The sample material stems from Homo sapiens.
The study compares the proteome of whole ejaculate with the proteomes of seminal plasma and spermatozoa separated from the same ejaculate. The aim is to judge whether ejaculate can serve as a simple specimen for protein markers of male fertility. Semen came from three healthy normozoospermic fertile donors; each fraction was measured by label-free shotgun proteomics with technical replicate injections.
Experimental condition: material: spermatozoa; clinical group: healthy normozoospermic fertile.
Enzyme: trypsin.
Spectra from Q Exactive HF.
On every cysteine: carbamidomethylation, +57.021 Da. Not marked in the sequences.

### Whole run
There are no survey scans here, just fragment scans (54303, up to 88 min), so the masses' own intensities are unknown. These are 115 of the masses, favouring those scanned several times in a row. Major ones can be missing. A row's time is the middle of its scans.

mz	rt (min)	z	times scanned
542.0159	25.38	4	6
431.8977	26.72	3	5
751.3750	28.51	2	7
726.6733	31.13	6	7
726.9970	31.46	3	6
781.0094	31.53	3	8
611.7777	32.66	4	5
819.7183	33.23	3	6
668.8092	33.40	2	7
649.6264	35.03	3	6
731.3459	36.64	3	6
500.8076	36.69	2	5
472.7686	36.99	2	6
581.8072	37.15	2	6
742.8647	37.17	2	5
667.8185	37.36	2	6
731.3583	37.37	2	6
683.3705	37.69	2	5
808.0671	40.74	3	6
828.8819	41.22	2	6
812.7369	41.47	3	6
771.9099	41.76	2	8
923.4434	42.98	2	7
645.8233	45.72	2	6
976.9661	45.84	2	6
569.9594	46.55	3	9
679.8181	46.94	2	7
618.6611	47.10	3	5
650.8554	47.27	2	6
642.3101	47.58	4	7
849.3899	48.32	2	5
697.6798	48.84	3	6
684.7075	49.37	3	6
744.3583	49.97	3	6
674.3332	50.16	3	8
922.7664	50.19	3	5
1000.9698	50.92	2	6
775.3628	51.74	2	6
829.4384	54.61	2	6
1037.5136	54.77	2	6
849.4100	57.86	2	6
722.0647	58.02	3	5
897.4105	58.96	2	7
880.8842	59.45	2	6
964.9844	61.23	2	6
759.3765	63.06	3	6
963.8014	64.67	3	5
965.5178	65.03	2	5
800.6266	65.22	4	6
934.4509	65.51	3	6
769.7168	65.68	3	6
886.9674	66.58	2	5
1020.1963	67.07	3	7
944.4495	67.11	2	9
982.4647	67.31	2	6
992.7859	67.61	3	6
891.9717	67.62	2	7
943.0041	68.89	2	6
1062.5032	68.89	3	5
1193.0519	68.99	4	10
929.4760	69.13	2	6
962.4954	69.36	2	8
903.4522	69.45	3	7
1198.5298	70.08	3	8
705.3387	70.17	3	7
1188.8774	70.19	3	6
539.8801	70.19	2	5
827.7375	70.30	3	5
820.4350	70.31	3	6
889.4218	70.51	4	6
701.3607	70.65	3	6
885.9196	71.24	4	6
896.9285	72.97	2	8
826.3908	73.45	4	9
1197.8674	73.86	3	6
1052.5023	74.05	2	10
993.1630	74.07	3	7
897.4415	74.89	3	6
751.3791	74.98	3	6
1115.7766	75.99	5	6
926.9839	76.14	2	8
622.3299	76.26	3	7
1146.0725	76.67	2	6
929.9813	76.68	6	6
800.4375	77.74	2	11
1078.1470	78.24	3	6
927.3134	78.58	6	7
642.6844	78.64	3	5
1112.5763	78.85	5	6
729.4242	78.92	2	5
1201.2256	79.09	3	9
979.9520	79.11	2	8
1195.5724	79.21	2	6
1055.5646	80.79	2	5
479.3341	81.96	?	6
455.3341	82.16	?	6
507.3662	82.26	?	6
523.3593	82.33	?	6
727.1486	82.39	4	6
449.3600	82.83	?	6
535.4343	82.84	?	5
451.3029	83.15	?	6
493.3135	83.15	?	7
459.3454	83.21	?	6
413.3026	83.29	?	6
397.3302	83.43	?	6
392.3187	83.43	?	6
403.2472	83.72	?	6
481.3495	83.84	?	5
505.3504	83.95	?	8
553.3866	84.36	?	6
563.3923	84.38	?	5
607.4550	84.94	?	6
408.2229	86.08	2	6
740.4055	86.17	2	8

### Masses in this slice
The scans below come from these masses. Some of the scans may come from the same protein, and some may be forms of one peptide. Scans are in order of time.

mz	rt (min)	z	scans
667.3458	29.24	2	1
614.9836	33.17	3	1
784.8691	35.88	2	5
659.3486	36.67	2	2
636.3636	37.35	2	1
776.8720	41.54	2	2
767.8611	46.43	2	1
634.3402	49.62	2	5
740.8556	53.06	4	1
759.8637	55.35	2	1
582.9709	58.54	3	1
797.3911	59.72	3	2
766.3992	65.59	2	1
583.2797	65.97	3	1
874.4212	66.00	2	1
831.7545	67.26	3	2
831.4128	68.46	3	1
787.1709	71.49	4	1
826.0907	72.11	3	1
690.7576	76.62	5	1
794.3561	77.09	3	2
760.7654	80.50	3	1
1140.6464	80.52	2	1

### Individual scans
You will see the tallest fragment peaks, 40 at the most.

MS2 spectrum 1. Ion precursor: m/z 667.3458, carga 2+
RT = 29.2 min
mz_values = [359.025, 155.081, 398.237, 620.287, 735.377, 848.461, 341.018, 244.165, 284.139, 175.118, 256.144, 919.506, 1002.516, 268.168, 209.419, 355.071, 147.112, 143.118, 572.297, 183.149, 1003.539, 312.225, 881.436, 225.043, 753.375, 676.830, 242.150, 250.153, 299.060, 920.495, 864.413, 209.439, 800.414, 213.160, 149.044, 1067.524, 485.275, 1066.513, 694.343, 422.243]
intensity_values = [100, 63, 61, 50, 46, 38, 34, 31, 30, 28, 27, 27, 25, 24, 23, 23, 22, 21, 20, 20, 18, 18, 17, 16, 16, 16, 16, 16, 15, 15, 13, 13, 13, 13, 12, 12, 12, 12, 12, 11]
Candidates, best first:
#1 GPIM[Oxidation]ALYSSPGPK, high, 99%
Explained peaks: 147.112 y(1), 244.165 y(2), 398.237 y(4), 485.275 y(5), 572.297 y(6), 735.377 y(7), 848.461 y(8), 919.506 y(9), 1066.513 y(10), 155.081 b(2), 268.168 b(3), 1002.516 y(10)-CH4SO, 250.153 b(3)-H2O, 1067.524 y(10)+i

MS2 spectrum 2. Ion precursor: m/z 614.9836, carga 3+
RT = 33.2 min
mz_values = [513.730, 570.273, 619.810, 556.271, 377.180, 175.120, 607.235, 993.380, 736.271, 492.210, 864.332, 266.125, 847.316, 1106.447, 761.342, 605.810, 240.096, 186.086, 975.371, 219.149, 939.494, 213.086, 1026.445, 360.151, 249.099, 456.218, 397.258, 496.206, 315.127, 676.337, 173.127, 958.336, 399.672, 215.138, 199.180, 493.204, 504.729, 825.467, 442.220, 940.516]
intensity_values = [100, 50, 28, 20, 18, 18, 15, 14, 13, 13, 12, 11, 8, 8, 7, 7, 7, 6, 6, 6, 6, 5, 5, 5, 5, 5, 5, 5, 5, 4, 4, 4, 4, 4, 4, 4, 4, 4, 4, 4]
Candidates, best first:
#1 ETFVGQELNNTNVHLK, low, 60%
#2 something else, low, 40%
Explained peaks: 397.258 y(3), 825.467 y(7), 939.494 y(8), 213.086 b(2)-H2O, 360.151 b(3)-H2O
Looks chimeric with: HQHGSHGGLDIVIIEQEDDSDR (4+), giving 175.120 y(1), 266.125 b(2), 377.180 y(3), 607.235 y(5), 736.271 y(6), 864.332 y(7), 993.380 y(8), 1026.445 b(10)

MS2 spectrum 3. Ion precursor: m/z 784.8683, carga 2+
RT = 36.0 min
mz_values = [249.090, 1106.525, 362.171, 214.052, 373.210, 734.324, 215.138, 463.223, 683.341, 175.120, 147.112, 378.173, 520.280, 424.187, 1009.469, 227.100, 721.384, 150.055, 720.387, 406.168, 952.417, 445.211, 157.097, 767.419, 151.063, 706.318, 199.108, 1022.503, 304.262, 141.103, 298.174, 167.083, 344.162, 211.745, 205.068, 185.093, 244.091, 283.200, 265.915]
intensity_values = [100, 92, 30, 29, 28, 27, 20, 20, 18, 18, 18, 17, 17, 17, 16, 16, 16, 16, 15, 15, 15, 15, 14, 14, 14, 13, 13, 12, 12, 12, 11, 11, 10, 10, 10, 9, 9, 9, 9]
Candidates, best first:
#1 TM[Oxidation]LTPGPGDYFPEK, high, 99%
Explained peaks: 147.112 y(1), 373.210 y(3), 520.280 y(4), 683.341 y(5), 1009.469 y(9), 1106.525 y(10), 249.090 b(2), 362.171 b(3), 463.223 b(4), 185.093 b(2)-CH4SO, 298.174 b(3)-CH4SO, 344.162 b(3)-H2O, 445.211 b(4)-H2O, 199.108 internal TP, 215.138 internal LT, 424.187 internal PGPGD

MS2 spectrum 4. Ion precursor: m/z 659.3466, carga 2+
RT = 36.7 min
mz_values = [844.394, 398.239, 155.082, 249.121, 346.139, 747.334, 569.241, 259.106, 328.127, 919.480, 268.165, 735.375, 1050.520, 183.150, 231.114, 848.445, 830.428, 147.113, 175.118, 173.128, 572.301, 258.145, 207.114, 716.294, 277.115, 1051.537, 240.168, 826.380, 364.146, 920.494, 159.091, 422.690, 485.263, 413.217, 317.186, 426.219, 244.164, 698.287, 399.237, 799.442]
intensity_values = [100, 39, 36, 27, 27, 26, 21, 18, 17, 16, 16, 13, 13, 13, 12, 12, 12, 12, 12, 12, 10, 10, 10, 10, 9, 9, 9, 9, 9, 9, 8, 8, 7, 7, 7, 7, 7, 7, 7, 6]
Relative to scan 1, the neutral mass is about 16.00 Da lighter. Recurring here: scan 1's b(3), y(1), y(2), y(4), y(5), y(6), y(7) and y(8). Shifted by that mass: scan 1's y(10) to 1050.520.
Candidates, best first:
#1 GPIMALYSSPGPK, high, 99%
Explained peaks: 147.113 y(1), 244.164 y(2), 398.239 y(4), 485.263 y(5), 572.301 y(6), 735.375 y(7), 848.445 y(8), 919.480 y(9), 1050.520 y(10), 155.082 b(2), 268.165 b(3), 830.428 y(8)-H2O, 240.168 a(3), 413.217 internal PIMA

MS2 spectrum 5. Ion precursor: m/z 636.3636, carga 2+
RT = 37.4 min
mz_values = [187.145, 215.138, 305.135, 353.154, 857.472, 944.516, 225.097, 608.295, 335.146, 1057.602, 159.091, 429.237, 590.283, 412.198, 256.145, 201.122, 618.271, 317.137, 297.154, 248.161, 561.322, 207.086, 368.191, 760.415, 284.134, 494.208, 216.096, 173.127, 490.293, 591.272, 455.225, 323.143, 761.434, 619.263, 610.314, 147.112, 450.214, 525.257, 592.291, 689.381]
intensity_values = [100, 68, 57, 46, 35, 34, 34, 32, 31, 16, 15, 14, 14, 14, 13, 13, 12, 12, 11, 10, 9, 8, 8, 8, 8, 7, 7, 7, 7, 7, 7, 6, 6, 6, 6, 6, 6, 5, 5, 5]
Candidates, best first:
#1 TLISPAQALETK, high, 99%
Explained peaks: 147.112 y(1), 248.161 y(2), 490.293 y(4), 561.322 y(5), 689.381 y(6), 760.415 y(7), 857.472 y(8), 429.237 y(8)^2, 944.516 y(9), 1057.602 y(10), 215.138 b(2), 187.145 a(2), 173.127 internal IS-CO, 201.122 internal IS, 297.154 internal PAQ, 368.191 internal PAQA, 610.314 internal PAQALE

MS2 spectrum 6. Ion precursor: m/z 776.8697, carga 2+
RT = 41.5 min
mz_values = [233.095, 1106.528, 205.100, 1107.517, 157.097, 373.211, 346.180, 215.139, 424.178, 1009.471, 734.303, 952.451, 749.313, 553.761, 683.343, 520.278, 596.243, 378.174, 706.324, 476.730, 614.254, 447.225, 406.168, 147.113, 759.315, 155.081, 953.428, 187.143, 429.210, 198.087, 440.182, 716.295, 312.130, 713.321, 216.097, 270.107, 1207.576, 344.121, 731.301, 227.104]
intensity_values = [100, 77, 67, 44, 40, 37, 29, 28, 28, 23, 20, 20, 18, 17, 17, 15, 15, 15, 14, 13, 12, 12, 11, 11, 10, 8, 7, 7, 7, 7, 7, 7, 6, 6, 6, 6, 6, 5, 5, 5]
Against scan 3, the neutral mass is about 16.00 Da lighter. The peaks in common include scan 3's y(1), y(3), y(4), y(5), y(9) and y(10). Moved by the same mass: that scan's b(2) to 233.095, b(3) to 346.180, b(4) to 447.225.
Candidates, best first:
#1 TMLTPGPGDYFPEK, high, 99%
Explained peaks: 147.113 y(1), 373.211 y(3), 520.278 y(4), 683.343 y(5), 952.451 y(8), 476.730 y(8)^2, 1009.471 y(9), 1106.528 y(10), 553.761 y(10)^2, 1207.576 y(11), 233.095 b(2), 346.180 b(3), 447.225 b(4), 429.210 b(4)-H2O, 205.100 a(2), 155.081 internal PG, 187.143 internal LT-CO, 215.139 internal LT, 227.104 internal PE

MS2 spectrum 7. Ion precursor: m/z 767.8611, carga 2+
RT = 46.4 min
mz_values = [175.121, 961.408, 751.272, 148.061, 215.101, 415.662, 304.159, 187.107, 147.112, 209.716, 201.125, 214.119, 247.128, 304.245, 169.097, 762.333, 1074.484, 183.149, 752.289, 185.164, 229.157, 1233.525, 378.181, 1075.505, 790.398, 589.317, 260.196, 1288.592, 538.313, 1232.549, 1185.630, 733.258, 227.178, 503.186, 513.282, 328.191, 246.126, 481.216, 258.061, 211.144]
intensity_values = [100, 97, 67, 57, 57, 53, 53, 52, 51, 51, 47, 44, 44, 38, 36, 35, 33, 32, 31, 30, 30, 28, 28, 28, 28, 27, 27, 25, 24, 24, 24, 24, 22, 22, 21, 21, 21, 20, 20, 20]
Candidates, best first:
#1 HSDYM[Oxidation]TPLLVDVE, high, 99%
Explained peaks: 148.061 y(1), 247.128 y(2), 503.186 b(4), 751.272 b(6), 961.408 b(8), 481.216 b(8)^2, 1074.484 b(9), 1288.592 b(11), 733.258 b(6)-H2O, 415.662 b(7)-H2O^2

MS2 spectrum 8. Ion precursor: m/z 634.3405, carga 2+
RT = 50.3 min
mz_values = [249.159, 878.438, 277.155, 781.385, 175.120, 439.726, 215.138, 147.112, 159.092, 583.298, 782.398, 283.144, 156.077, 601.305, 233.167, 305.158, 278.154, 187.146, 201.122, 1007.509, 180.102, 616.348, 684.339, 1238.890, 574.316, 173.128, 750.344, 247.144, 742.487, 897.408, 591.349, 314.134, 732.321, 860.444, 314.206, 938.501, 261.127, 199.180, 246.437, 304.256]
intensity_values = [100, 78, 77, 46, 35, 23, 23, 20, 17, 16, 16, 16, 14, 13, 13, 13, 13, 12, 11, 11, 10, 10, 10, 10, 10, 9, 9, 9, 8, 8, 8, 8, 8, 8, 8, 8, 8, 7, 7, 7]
Candidates, best first:
#1 YLIPPTTGFMK, high, 99%
Explained peaks: 147.112 y(1), 278.154 y(2), 583.298 y(5), 684.339 y(6), 781.385 y(7), 878.438 y(8), 439.726 y(8)^2, 277.155 b(2), 261.127 y(2)-NH3, 283.144 y(5)-H2O^2, 860.444 y(8)-H2O, 249.159 a(2)

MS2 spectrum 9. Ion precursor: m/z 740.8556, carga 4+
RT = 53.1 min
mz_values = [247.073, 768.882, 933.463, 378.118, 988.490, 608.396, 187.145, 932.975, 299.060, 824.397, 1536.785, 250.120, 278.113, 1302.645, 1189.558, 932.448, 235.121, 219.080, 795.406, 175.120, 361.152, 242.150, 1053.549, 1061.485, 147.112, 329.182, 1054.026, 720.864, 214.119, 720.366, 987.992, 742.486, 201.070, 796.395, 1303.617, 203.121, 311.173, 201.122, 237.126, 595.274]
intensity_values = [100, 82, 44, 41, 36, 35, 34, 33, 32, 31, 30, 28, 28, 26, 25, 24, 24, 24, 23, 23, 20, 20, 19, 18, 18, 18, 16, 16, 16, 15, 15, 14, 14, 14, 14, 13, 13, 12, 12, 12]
Candidates, best first:
#1 MDMVNYTIQSLQPHLQEHSIQYER, high, 99%
Explained peaks: 175.120 y(1), 595.274 y(4), 795.406 y(6), 932.448 y(7), 1061.485 y(8), 1189.558 y(9), 1302.645 y(10), 720.366 y(11)^2, 1536.785 y(12), 768.882 y(12)^2, 932.975 y(15)^2, 1053.549 y(17)^2, 247.073 b(2), 378.118 b(3), 824.397 y(13)-NH3^2, 987.992 y(16)-H2O^2, 988.490 y(16)-NH3^2, 219.080 a(2), 201.122 internal SL, 214.119 internal VN, 235.121 internal PH, 242.150 internal IQ, 250.120 internal NY-CO, 278.113 internal NY, 311.173 internal IQS-H2O, 329.182 internal IQS, 720.864 y(11)^2+i

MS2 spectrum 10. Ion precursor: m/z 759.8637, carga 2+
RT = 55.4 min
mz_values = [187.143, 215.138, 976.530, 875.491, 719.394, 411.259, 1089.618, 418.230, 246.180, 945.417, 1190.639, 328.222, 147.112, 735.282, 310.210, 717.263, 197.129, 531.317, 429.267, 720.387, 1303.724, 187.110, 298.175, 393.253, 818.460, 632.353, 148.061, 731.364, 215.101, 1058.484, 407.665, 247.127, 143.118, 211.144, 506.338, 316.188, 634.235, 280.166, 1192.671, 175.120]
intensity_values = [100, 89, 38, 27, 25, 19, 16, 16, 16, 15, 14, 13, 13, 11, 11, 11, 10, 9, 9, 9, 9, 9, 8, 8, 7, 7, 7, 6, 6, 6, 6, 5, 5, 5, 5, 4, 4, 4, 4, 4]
Compared with scan 7, this peptide measures about 15.99 Da lighter. Recurring here: that scan's y(1) and y(2). Shifted by that mass: that scan's b(6) to 735.282, b(8) to 945.417, b(9) to 1058.484.
Candidates, best first:
#1 HSDYMTPLLVDVE, fairly high, 90%
Explained peaks: 148.061 y(1), 247.127 y(2), 634.235 b(5), 735.282 b(6), 945.417 b(8), 1058.484 b(9), 717.263 b(6)-H2O, 407.665 b(7)-H2O^2
Looks chimeric with: TILTLTGVSTLGDVK (2+), giving 147.112 y(1), 215.138 b(2), 246.180 y(2), 328.222 b(3), 418.230 y(4), 531.317 y(5), 719.394 y(7), 818.460 y(8), 875.491 y(9), 976.530 y(10), 1089.618 y(11)

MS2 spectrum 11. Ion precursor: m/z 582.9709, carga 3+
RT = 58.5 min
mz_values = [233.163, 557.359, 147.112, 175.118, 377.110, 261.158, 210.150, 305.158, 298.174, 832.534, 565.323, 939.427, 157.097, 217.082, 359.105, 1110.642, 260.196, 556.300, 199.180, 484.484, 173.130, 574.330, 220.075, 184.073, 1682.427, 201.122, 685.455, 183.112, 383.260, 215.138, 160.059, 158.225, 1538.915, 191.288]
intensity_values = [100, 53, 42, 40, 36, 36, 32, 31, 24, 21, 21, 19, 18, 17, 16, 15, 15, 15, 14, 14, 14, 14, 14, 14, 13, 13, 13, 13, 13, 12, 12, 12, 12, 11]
Candidates, best first:
#1 FLCSEMFFKPSLIK, high, 99%
Explained peaks: 147.112 y(1), 260.196 y(2), 557.359 y(5), 685.455 y(6), 832.534 y(7), 1110.642 y(9), 261.158 b(2), 233.163 a(2), 298.174 internal PSL, 377.110 internal CSE

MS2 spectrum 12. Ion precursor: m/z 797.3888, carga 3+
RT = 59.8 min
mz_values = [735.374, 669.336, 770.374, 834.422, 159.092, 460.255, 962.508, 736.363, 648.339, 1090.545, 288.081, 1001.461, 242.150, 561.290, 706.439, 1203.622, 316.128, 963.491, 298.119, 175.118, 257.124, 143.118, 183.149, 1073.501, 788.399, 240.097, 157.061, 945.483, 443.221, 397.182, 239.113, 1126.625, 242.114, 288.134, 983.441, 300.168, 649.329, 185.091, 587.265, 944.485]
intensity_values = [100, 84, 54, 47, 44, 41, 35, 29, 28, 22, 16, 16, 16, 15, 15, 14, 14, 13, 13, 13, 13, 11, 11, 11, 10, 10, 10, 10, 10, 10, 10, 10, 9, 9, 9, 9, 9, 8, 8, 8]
Candidates, best first:
#1 EWVEDTQLWIQQVSSTPSTR, high, 99%
Explained peaks: 175.118 y(1), 460.255 y(4), 561.290 y(5), 648.339 y(6), 735.374 y(7), 834.422 y(8), 962.508 y(9), 1090.545 y(10), 1203.622 y(11), 316.128 b(2), 1001.461 b(8), 443.221 y(4)-NH3, 944.485 y(9)-H2O, 1073.501 y(10)-NH3, 298.119 b(2)-H2O, 397.182 b(3)-H2O, 983.441 b(8)-H2O, 288.134 a(2), 185.091 internal PS, 242.150 internal QL, 257.124 internal QQ, 300.168 internal LW, 159.092 imm W

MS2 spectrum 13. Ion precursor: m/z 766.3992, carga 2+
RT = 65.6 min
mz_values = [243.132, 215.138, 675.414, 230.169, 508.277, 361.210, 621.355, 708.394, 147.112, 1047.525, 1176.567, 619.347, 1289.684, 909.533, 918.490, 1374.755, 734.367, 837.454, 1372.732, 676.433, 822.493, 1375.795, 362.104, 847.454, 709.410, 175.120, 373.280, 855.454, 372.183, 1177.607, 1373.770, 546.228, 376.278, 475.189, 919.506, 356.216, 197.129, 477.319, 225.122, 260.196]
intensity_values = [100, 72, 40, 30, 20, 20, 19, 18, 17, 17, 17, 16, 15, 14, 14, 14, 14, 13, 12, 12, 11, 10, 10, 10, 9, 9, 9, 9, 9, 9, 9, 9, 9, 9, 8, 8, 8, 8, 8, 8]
Candidates, best first:
#1 IEIEEALDMDLLK, high, 99%
Explained peaks: 147.112 y(1), 260.196 y(2), 373.280 y(3), 619.347 y(5), 734.367 y(6), 847.454 y(7), 918.490 y(8), 1047.525 y(9), 1176.567 y(10), 1289.684 y(11), 243.132 b(2), 356.216 b(3), 225.122 b(2)-H2O, 215.138 a(2)

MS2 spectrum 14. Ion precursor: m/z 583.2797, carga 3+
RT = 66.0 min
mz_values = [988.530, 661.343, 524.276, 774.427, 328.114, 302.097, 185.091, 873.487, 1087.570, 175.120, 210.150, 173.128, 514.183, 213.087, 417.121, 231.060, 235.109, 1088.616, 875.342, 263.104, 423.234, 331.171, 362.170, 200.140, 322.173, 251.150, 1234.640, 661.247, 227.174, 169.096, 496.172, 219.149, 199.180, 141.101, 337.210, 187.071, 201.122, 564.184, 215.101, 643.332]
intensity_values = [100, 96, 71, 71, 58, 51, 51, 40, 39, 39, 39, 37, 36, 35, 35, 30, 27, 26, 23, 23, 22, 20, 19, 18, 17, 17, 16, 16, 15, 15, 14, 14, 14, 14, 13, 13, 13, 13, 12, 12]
Candidates, best first:
#1 PDDADFVDVLHTFTR, high, 99%
Explained peaks: 175.120 y(1), 423.234 y(3), 524.276 y(4), 661.343 y(5), 331.171 y(5)^2, 774.427 y(6), 873.487 y(7), 988.530 y(8), 1087.570 y(9), 1234.640 y(10), 213.087 b(2), 328.114 b(3), 514.183 b(5), 661.247 b(6), 875.342 b(8), 643.332 y(5)-H2O, 322.173 y(5)-H2O^2, 496.172 b(5)-H2O, 185.091 a(2), 187.071 internal DA, 215.101 internal VD, 231.060 internal DD, 235.109 internal DF-CO, 251.150 internal LH, 263.104 internal DF, 302.097 internal DDA, 362.170 internal DFV

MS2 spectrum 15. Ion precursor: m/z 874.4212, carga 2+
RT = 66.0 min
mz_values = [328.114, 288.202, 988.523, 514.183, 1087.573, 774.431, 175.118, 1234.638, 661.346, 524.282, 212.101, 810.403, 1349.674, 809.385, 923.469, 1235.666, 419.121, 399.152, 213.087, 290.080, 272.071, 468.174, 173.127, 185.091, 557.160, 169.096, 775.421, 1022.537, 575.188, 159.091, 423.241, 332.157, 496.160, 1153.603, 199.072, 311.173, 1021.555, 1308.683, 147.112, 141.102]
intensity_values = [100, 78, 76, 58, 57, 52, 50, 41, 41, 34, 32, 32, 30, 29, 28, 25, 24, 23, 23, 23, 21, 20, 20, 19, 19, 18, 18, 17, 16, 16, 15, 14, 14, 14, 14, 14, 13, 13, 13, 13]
The same neutral mass as scan 14, at another charge and at about the same time. Shared peaks include that scan's y(1), y(3), y(4), y(5), y(6), y(8), y(9) and y(10).
Candidates, best first:
#1 PDDADFVDVLHTFTR, high, 99%
Explained peaks: 175.118 y(1), 423.241 y(3), 524.282 y(4), 661.346 y(5), 774.431 y(6), 988.523 y(8), 1087.573 y(9), 1234.638 y(10), 1349.674 y(11), 213.087 b(2), 328.114 b(3), 399.152 b(4), 514.183 b(5), 496.160 b(5)-H2O, 185.091 a(2)

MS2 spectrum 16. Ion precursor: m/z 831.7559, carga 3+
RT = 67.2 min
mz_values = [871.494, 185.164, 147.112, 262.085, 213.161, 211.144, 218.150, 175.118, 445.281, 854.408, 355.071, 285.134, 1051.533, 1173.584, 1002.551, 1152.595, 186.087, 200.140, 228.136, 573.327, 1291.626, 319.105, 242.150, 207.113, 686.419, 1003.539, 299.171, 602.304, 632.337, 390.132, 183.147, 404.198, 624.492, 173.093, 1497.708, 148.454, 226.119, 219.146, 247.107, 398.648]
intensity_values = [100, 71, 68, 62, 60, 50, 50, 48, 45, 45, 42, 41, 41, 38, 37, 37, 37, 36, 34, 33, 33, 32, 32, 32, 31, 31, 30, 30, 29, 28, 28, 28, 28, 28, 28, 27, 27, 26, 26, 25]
Candidates, best first:
#1 NM[Oxidation]GLVALSSDNTASLMGQLQNIAK picked at isotope +1, fairly high, 85%
#2 something else, very low, 15%
Explained peaks: 147.112 y(1), 218.150 y(2), 445.281 y(4), 573.327 y(5), 686.419 y(6), 871.494 y(8), 1002.551 y(9), 262.085 b(2), 319.105 b(3), 602.304 b(6), 200.140 y(2)-H2O, 299.171 internal GQL

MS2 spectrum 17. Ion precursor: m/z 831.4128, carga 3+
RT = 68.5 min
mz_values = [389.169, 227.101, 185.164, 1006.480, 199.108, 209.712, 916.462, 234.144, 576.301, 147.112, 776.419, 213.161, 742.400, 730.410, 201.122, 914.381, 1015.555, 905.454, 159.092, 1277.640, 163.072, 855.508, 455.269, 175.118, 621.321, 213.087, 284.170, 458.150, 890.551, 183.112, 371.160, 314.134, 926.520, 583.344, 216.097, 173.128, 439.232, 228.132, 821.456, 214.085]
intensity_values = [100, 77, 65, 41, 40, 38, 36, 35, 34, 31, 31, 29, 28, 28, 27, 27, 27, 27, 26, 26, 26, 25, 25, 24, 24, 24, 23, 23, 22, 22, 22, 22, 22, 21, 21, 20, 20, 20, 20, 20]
Candidates, best first:
#1 SGSEDPPPFLSVTGLTETVNEVSK picked at isotope +2, fairly high, 90%
Explained peaks: 147.112 y(1), 234.144 y(2), 576.301 y(5), 776.419 y(7), 905.454 y(8), 1277.640 y(12), 914.381 b(9), 214.085 b(3)-H2O, 458.150 b(5)-H2O, 439.232 internal PPPF

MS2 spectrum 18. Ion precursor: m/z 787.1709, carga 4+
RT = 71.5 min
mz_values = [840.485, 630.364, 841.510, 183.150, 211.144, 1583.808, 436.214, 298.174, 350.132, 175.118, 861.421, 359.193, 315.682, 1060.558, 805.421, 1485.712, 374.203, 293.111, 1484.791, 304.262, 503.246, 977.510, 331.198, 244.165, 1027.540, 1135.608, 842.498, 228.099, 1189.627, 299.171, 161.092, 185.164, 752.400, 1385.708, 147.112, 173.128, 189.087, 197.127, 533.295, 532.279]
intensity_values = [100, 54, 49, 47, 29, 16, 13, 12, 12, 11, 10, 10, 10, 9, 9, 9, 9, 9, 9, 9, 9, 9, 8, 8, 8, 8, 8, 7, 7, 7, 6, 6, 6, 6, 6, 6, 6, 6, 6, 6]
Candidates, best first:
#1 TSGLVVEVGHGVSYVVPIYEGYPLPSITGR, fairly high, 90%
Explained peaks: 175.118 y(1), 533.295 y(5), 630.364 y(6), 315.682 y(6)^2, 840.485 y(8), 1060.558 y(10), 1189.627 y(11), 189.087 b(2), 359.193 b(4), 1135.608 b(12), 1385.708 b(14), 1484.791 b(15), 228.099 b(3)-H2O, 161.092 a(2), 331.198 a(4), 183.150 internal PI-CO, 197.127 internal VP, 211.144 internal PI, 293.111 internal YE, 298.174 internal LPS, 350.132 internal YEG, 503.246 internal PIYE

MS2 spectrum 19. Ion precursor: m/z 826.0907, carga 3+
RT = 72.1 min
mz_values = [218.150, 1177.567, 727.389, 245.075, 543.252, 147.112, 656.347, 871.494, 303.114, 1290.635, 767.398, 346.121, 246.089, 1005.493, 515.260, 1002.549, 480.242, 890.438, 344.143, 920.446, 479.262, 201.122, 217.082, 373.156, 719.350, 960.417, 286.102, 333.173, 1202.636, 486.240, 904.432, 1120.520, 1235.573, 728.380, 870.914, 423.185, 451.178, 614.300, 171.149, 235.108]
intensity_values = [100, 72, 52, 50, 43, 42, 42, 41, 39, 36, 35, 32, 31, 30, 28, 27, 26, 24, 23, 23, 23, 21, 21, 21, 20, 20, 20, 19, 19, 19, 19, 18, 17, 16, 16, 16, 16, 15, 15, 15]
Candidates, best first:
#1 NMGLVALSSDNTASLMGQLQNIAK, fairly high, 90%
Explained peaks: 147.112 y(1), 218.150 y(2), 871.494 y(8), 1002.549 y(9), 1202.636 y(11), 246.089 b(2), 303.114 b(3), 515.260 b(5), 201.122 y(2)-NH3
Looks chimeric with: GPM[Oxidation]AGILAYTEDEVVSTDFLGDTHSSIFDAK (4+), giving 333.173 y(3), 480.242 y(4), 890.438 b(9), 1005.493 y(9), 1120.520 y(10)

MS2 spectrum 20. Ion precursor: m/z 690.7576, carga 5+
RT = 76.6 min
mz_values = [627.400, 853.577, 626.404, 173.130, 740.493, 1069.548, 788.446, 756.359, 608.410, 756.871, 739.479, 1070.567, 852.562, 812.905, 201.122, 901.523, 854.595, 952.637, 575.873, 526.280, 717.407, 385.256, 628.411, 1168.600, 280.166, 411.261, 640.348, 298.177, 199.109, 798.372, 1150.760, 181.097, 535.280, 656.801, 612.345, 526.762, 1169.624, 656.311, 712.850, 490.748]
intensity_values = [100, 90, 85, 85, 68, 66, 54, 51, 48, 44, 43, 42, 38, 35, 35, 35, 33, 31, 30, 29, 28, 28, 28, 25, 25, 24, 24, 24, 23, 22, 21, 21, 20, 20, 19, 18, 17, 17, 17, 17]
Candidates, best first:
#1 SLLEDFHSRPEEAILTVSEQVSQEIHQSLK, low, 60%
#2 something else, low, 40%
Explained peaks: 612.345 y(5), 1069.548 y(9), 535.280 y(9)^2, 1168.600 y(10), 756.871 y(13)^2, 201.122 b(2), 656.311 b(11)^2, 756.359 b(13)^2, 812.905 b(14)^2, 526.280 y(9)-H2O^2, 526.762 y(9)-NH3^2, 640.348 y(11)-NH3^2, 173.130 a(2)

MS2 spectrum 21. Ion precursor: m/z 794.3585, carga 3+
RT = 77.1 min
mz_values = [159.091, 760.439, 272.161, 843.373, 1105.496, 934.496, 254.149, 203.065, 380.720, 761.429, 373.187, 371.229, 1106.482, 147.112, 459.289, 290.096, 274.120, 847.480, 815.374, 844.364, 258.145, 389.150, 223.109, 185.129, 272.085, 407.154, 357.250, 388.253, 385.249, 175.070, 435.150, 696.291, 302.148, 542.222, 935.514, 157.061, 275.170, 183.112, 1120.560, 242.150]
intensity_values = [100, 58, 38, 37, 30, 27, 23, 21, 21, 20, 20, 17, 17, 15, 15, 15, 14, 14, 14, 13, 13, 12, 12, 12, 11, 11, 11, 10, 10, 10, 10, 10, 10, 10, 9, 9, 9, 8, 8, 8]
Candidates, best first:
#1 SDSYFSWSDWWSSPGFAIQK, high, 99%
Explained peaks: 147.112 y(1), 275.170 y(2), 388.253 y(3), 459.289 y(4), 760.439 y(7), 380.720 y(7)^2, 934.496 y(9), 203.065 b(2), 290.096 b(3), 258.145 y(2)-NH3, 371.229 y(3)-NH3, 272.085 b(3)-H2O, 435.150 b(4)-H2O, 175.070 a(2), 185.129 internal AI, 242.150 internal IQ, 274.120 internal SW, 302.148 internal PGF, 373.187 internal PGFA, 159.091 imm W

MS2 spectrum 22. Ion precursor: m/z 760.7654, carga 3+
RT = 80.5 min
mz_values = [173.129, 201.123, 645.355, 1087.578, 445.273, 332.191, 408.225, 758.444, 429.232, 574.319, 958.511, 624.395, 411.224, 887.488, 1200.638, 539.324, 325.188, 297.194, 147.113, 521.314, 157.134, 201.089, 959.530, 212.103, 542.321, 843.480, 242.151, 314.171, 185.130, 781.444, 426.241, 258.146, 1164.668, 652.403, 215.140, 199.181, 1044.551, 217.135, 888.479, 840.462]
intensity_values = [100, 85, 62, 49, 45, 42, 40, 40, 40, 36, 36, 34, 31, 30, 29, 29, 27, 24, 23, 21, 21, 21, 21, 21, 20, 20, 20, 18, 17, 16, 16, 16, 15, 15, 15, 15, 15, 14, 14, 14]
Candidates, best first:
#1 SLLDLPGGLTLIEAELAELGQK, high, 99%
Explained peaks: 147.113 y(1), 332.191 y(3), 445.273 y(4), 574.319 y(5), 645.355 y(6), 758.444 y(7), 887.488 y(8), 958.511 y(9), 1087.578 y(10), 1200.638 y(11), 201.123 b(2), 429.232 b(4), 542.321 b(5), 258.146 y(2)-NH3, 314.171 y(6)-H2O^2, 411.224 b(4)-H2O, 173.129 a(2), 157.134 internal LA-CO, 185.130 internal LA, 201.089 internal EA, 212.103 internal PGG, 215.140 internal LT, 325.188 internal LPGG

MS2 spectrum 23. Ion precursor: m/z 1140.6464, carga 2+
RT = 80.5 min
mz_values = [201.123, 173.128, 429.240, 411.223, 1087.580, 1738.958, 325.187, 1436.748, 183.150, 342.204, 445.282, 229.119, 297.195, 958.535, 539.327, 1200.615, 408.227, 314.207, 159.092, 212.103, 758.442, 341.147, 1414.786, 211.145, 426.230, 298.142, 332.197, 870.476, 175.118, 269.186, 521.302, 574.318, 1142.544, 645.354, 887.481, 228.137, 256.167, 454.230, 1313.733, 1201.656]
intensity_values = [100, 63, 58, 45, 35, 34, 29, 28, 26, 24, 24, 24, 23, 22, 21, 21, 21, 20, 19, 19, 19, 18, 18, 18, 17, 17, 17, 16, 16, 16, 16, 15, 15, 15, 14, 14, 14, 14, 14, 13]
The same neutral mass as scan 22, at another charge and at about the same time. The peaks in common include scan 22's b(4), y(3), y(4), y(5), y(6), y(7), y(8) and y(10).
Candidates, best first:
#1 SLLDLPGGLTLIEAELAELGQK, fairly high, 90%
Explained peaks: 332.197 y(3), 445.282 y(4), 574.318 y(5), 645.354 y(6), 758.442 y(7), 887.481 y(8), 958.535 y(9), 1087.580 y(10), 1313.733 y(12), 1414.786 y(13), 1738.958 y(17), 201.123 b(2), 314.207 b(3), 429.240 b(4), 411.223 b(4)-H2O, 173.128 a(2), 183.150 internal LP-CO, 211.145 internal LP, 212.103 internal PGG, 228.137 internal GGL, 229.119 internal LD, 325.187 internal LPGG, 342.204 internal LLD

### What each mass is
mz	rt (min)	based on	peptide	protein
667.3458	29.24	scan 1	GPIM[Oxidation]ALYSSPGPK	CIMAP1A
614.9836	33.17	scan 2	ETFVGQELNNTNVHLK (uncertain)	ACTL7A, if the peptide is right
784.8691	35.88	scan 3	TM[Oxidation]LTPGPGDYFPEK	CIMAP1A
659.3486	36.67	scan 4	GPIMALYSSPGPK	CIMAP1A
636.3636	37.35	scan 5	TLISPAQALETK	TCP11
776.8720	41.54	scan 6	TMLTPGPGDYFPEK	CIMAP1A
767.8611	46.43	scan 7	HSDYM[Oxidation]TPLLVDVE	CIMAP1A
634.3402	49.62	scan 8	YLIPPTTGFMK	CIMAP1A
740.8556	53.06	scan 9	MDMVNYTIQSLQPHLQEHSIQYER	TCP11
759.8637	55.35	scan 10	HSDYMTPLLVDVE	CIMAP1A
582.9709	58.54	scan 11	FLCSEMFFKPSLIK	ACTL7A
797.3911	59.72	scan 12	EWVEDTQLWIQQVSSTPSTR	DNALI1
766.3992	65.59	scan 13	IEIEEALDMDLLK	TCP11
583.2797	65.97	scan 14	PDDADFVDVLHTFTR	LPL
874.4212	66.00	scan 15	PDDADFVDVLHTFTR	LPL
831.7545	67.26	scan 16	NM[Oxidation]GLVALSSDNTASLMGQLQNIAK picked at isotope +1	TCP11
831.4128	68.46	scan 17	SGSEDPPPFLSVTGLTETVNEVSK picked at isotope +2	TCP11
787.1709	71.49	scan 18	TSGLVVEVGHGVSYVVPIYEGYPLPSITGR	ACTL7A
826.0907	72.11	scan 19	NMGLVALSSDNTASLMGQLQNIAK	TCP11
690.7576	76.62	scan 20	SLLEDFHSRPEEAILTVSEQVSQEIHQSLK (uncertain)	TCP11, if the peptide is right
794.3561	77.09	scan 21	SDSYFSWSDWWSSPGFAIQK	LPL
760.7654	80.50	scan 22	SLLDLPGGLTLIEAELAELGQK	TCP11
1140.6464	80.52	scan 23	SLLDLPGGLTLIEAELAELGQK	TCP11

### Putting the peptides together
- Scans 1, 3, 4, 6, 7, 8 and 10: 4 peptides of Ciliary microtubule associated protein 1A (CIMAP1A, Q96PU9). These scans cover residues 17-40, 97-110 and 242-254 of its 254 residues.
- Scans 5, 9, 13, 16, 17, 19, 22 and 23: 6 peptides of T-complex protein 11 homolog (TCP11, Q8WWU5). These scans cover residues 34-57, 134-146, 204-227, 394-417, 445-466 and 488-499 of its 503 residues. Scan 20 may belong here too.
- Scans 11 and 18: 2 peptides of Actin-like protein 7A (ACTL7A, Q9Y615). These scans cover residues 212-241 and 316-329 of its 435 residues. Scan 2 may belong here too.
- Scans 14, 15 and 21: 2 peptides of Lipoprotein lipase (LPL, P06858). These scans cover residues 200-214 and 411-430 of its 475 residues.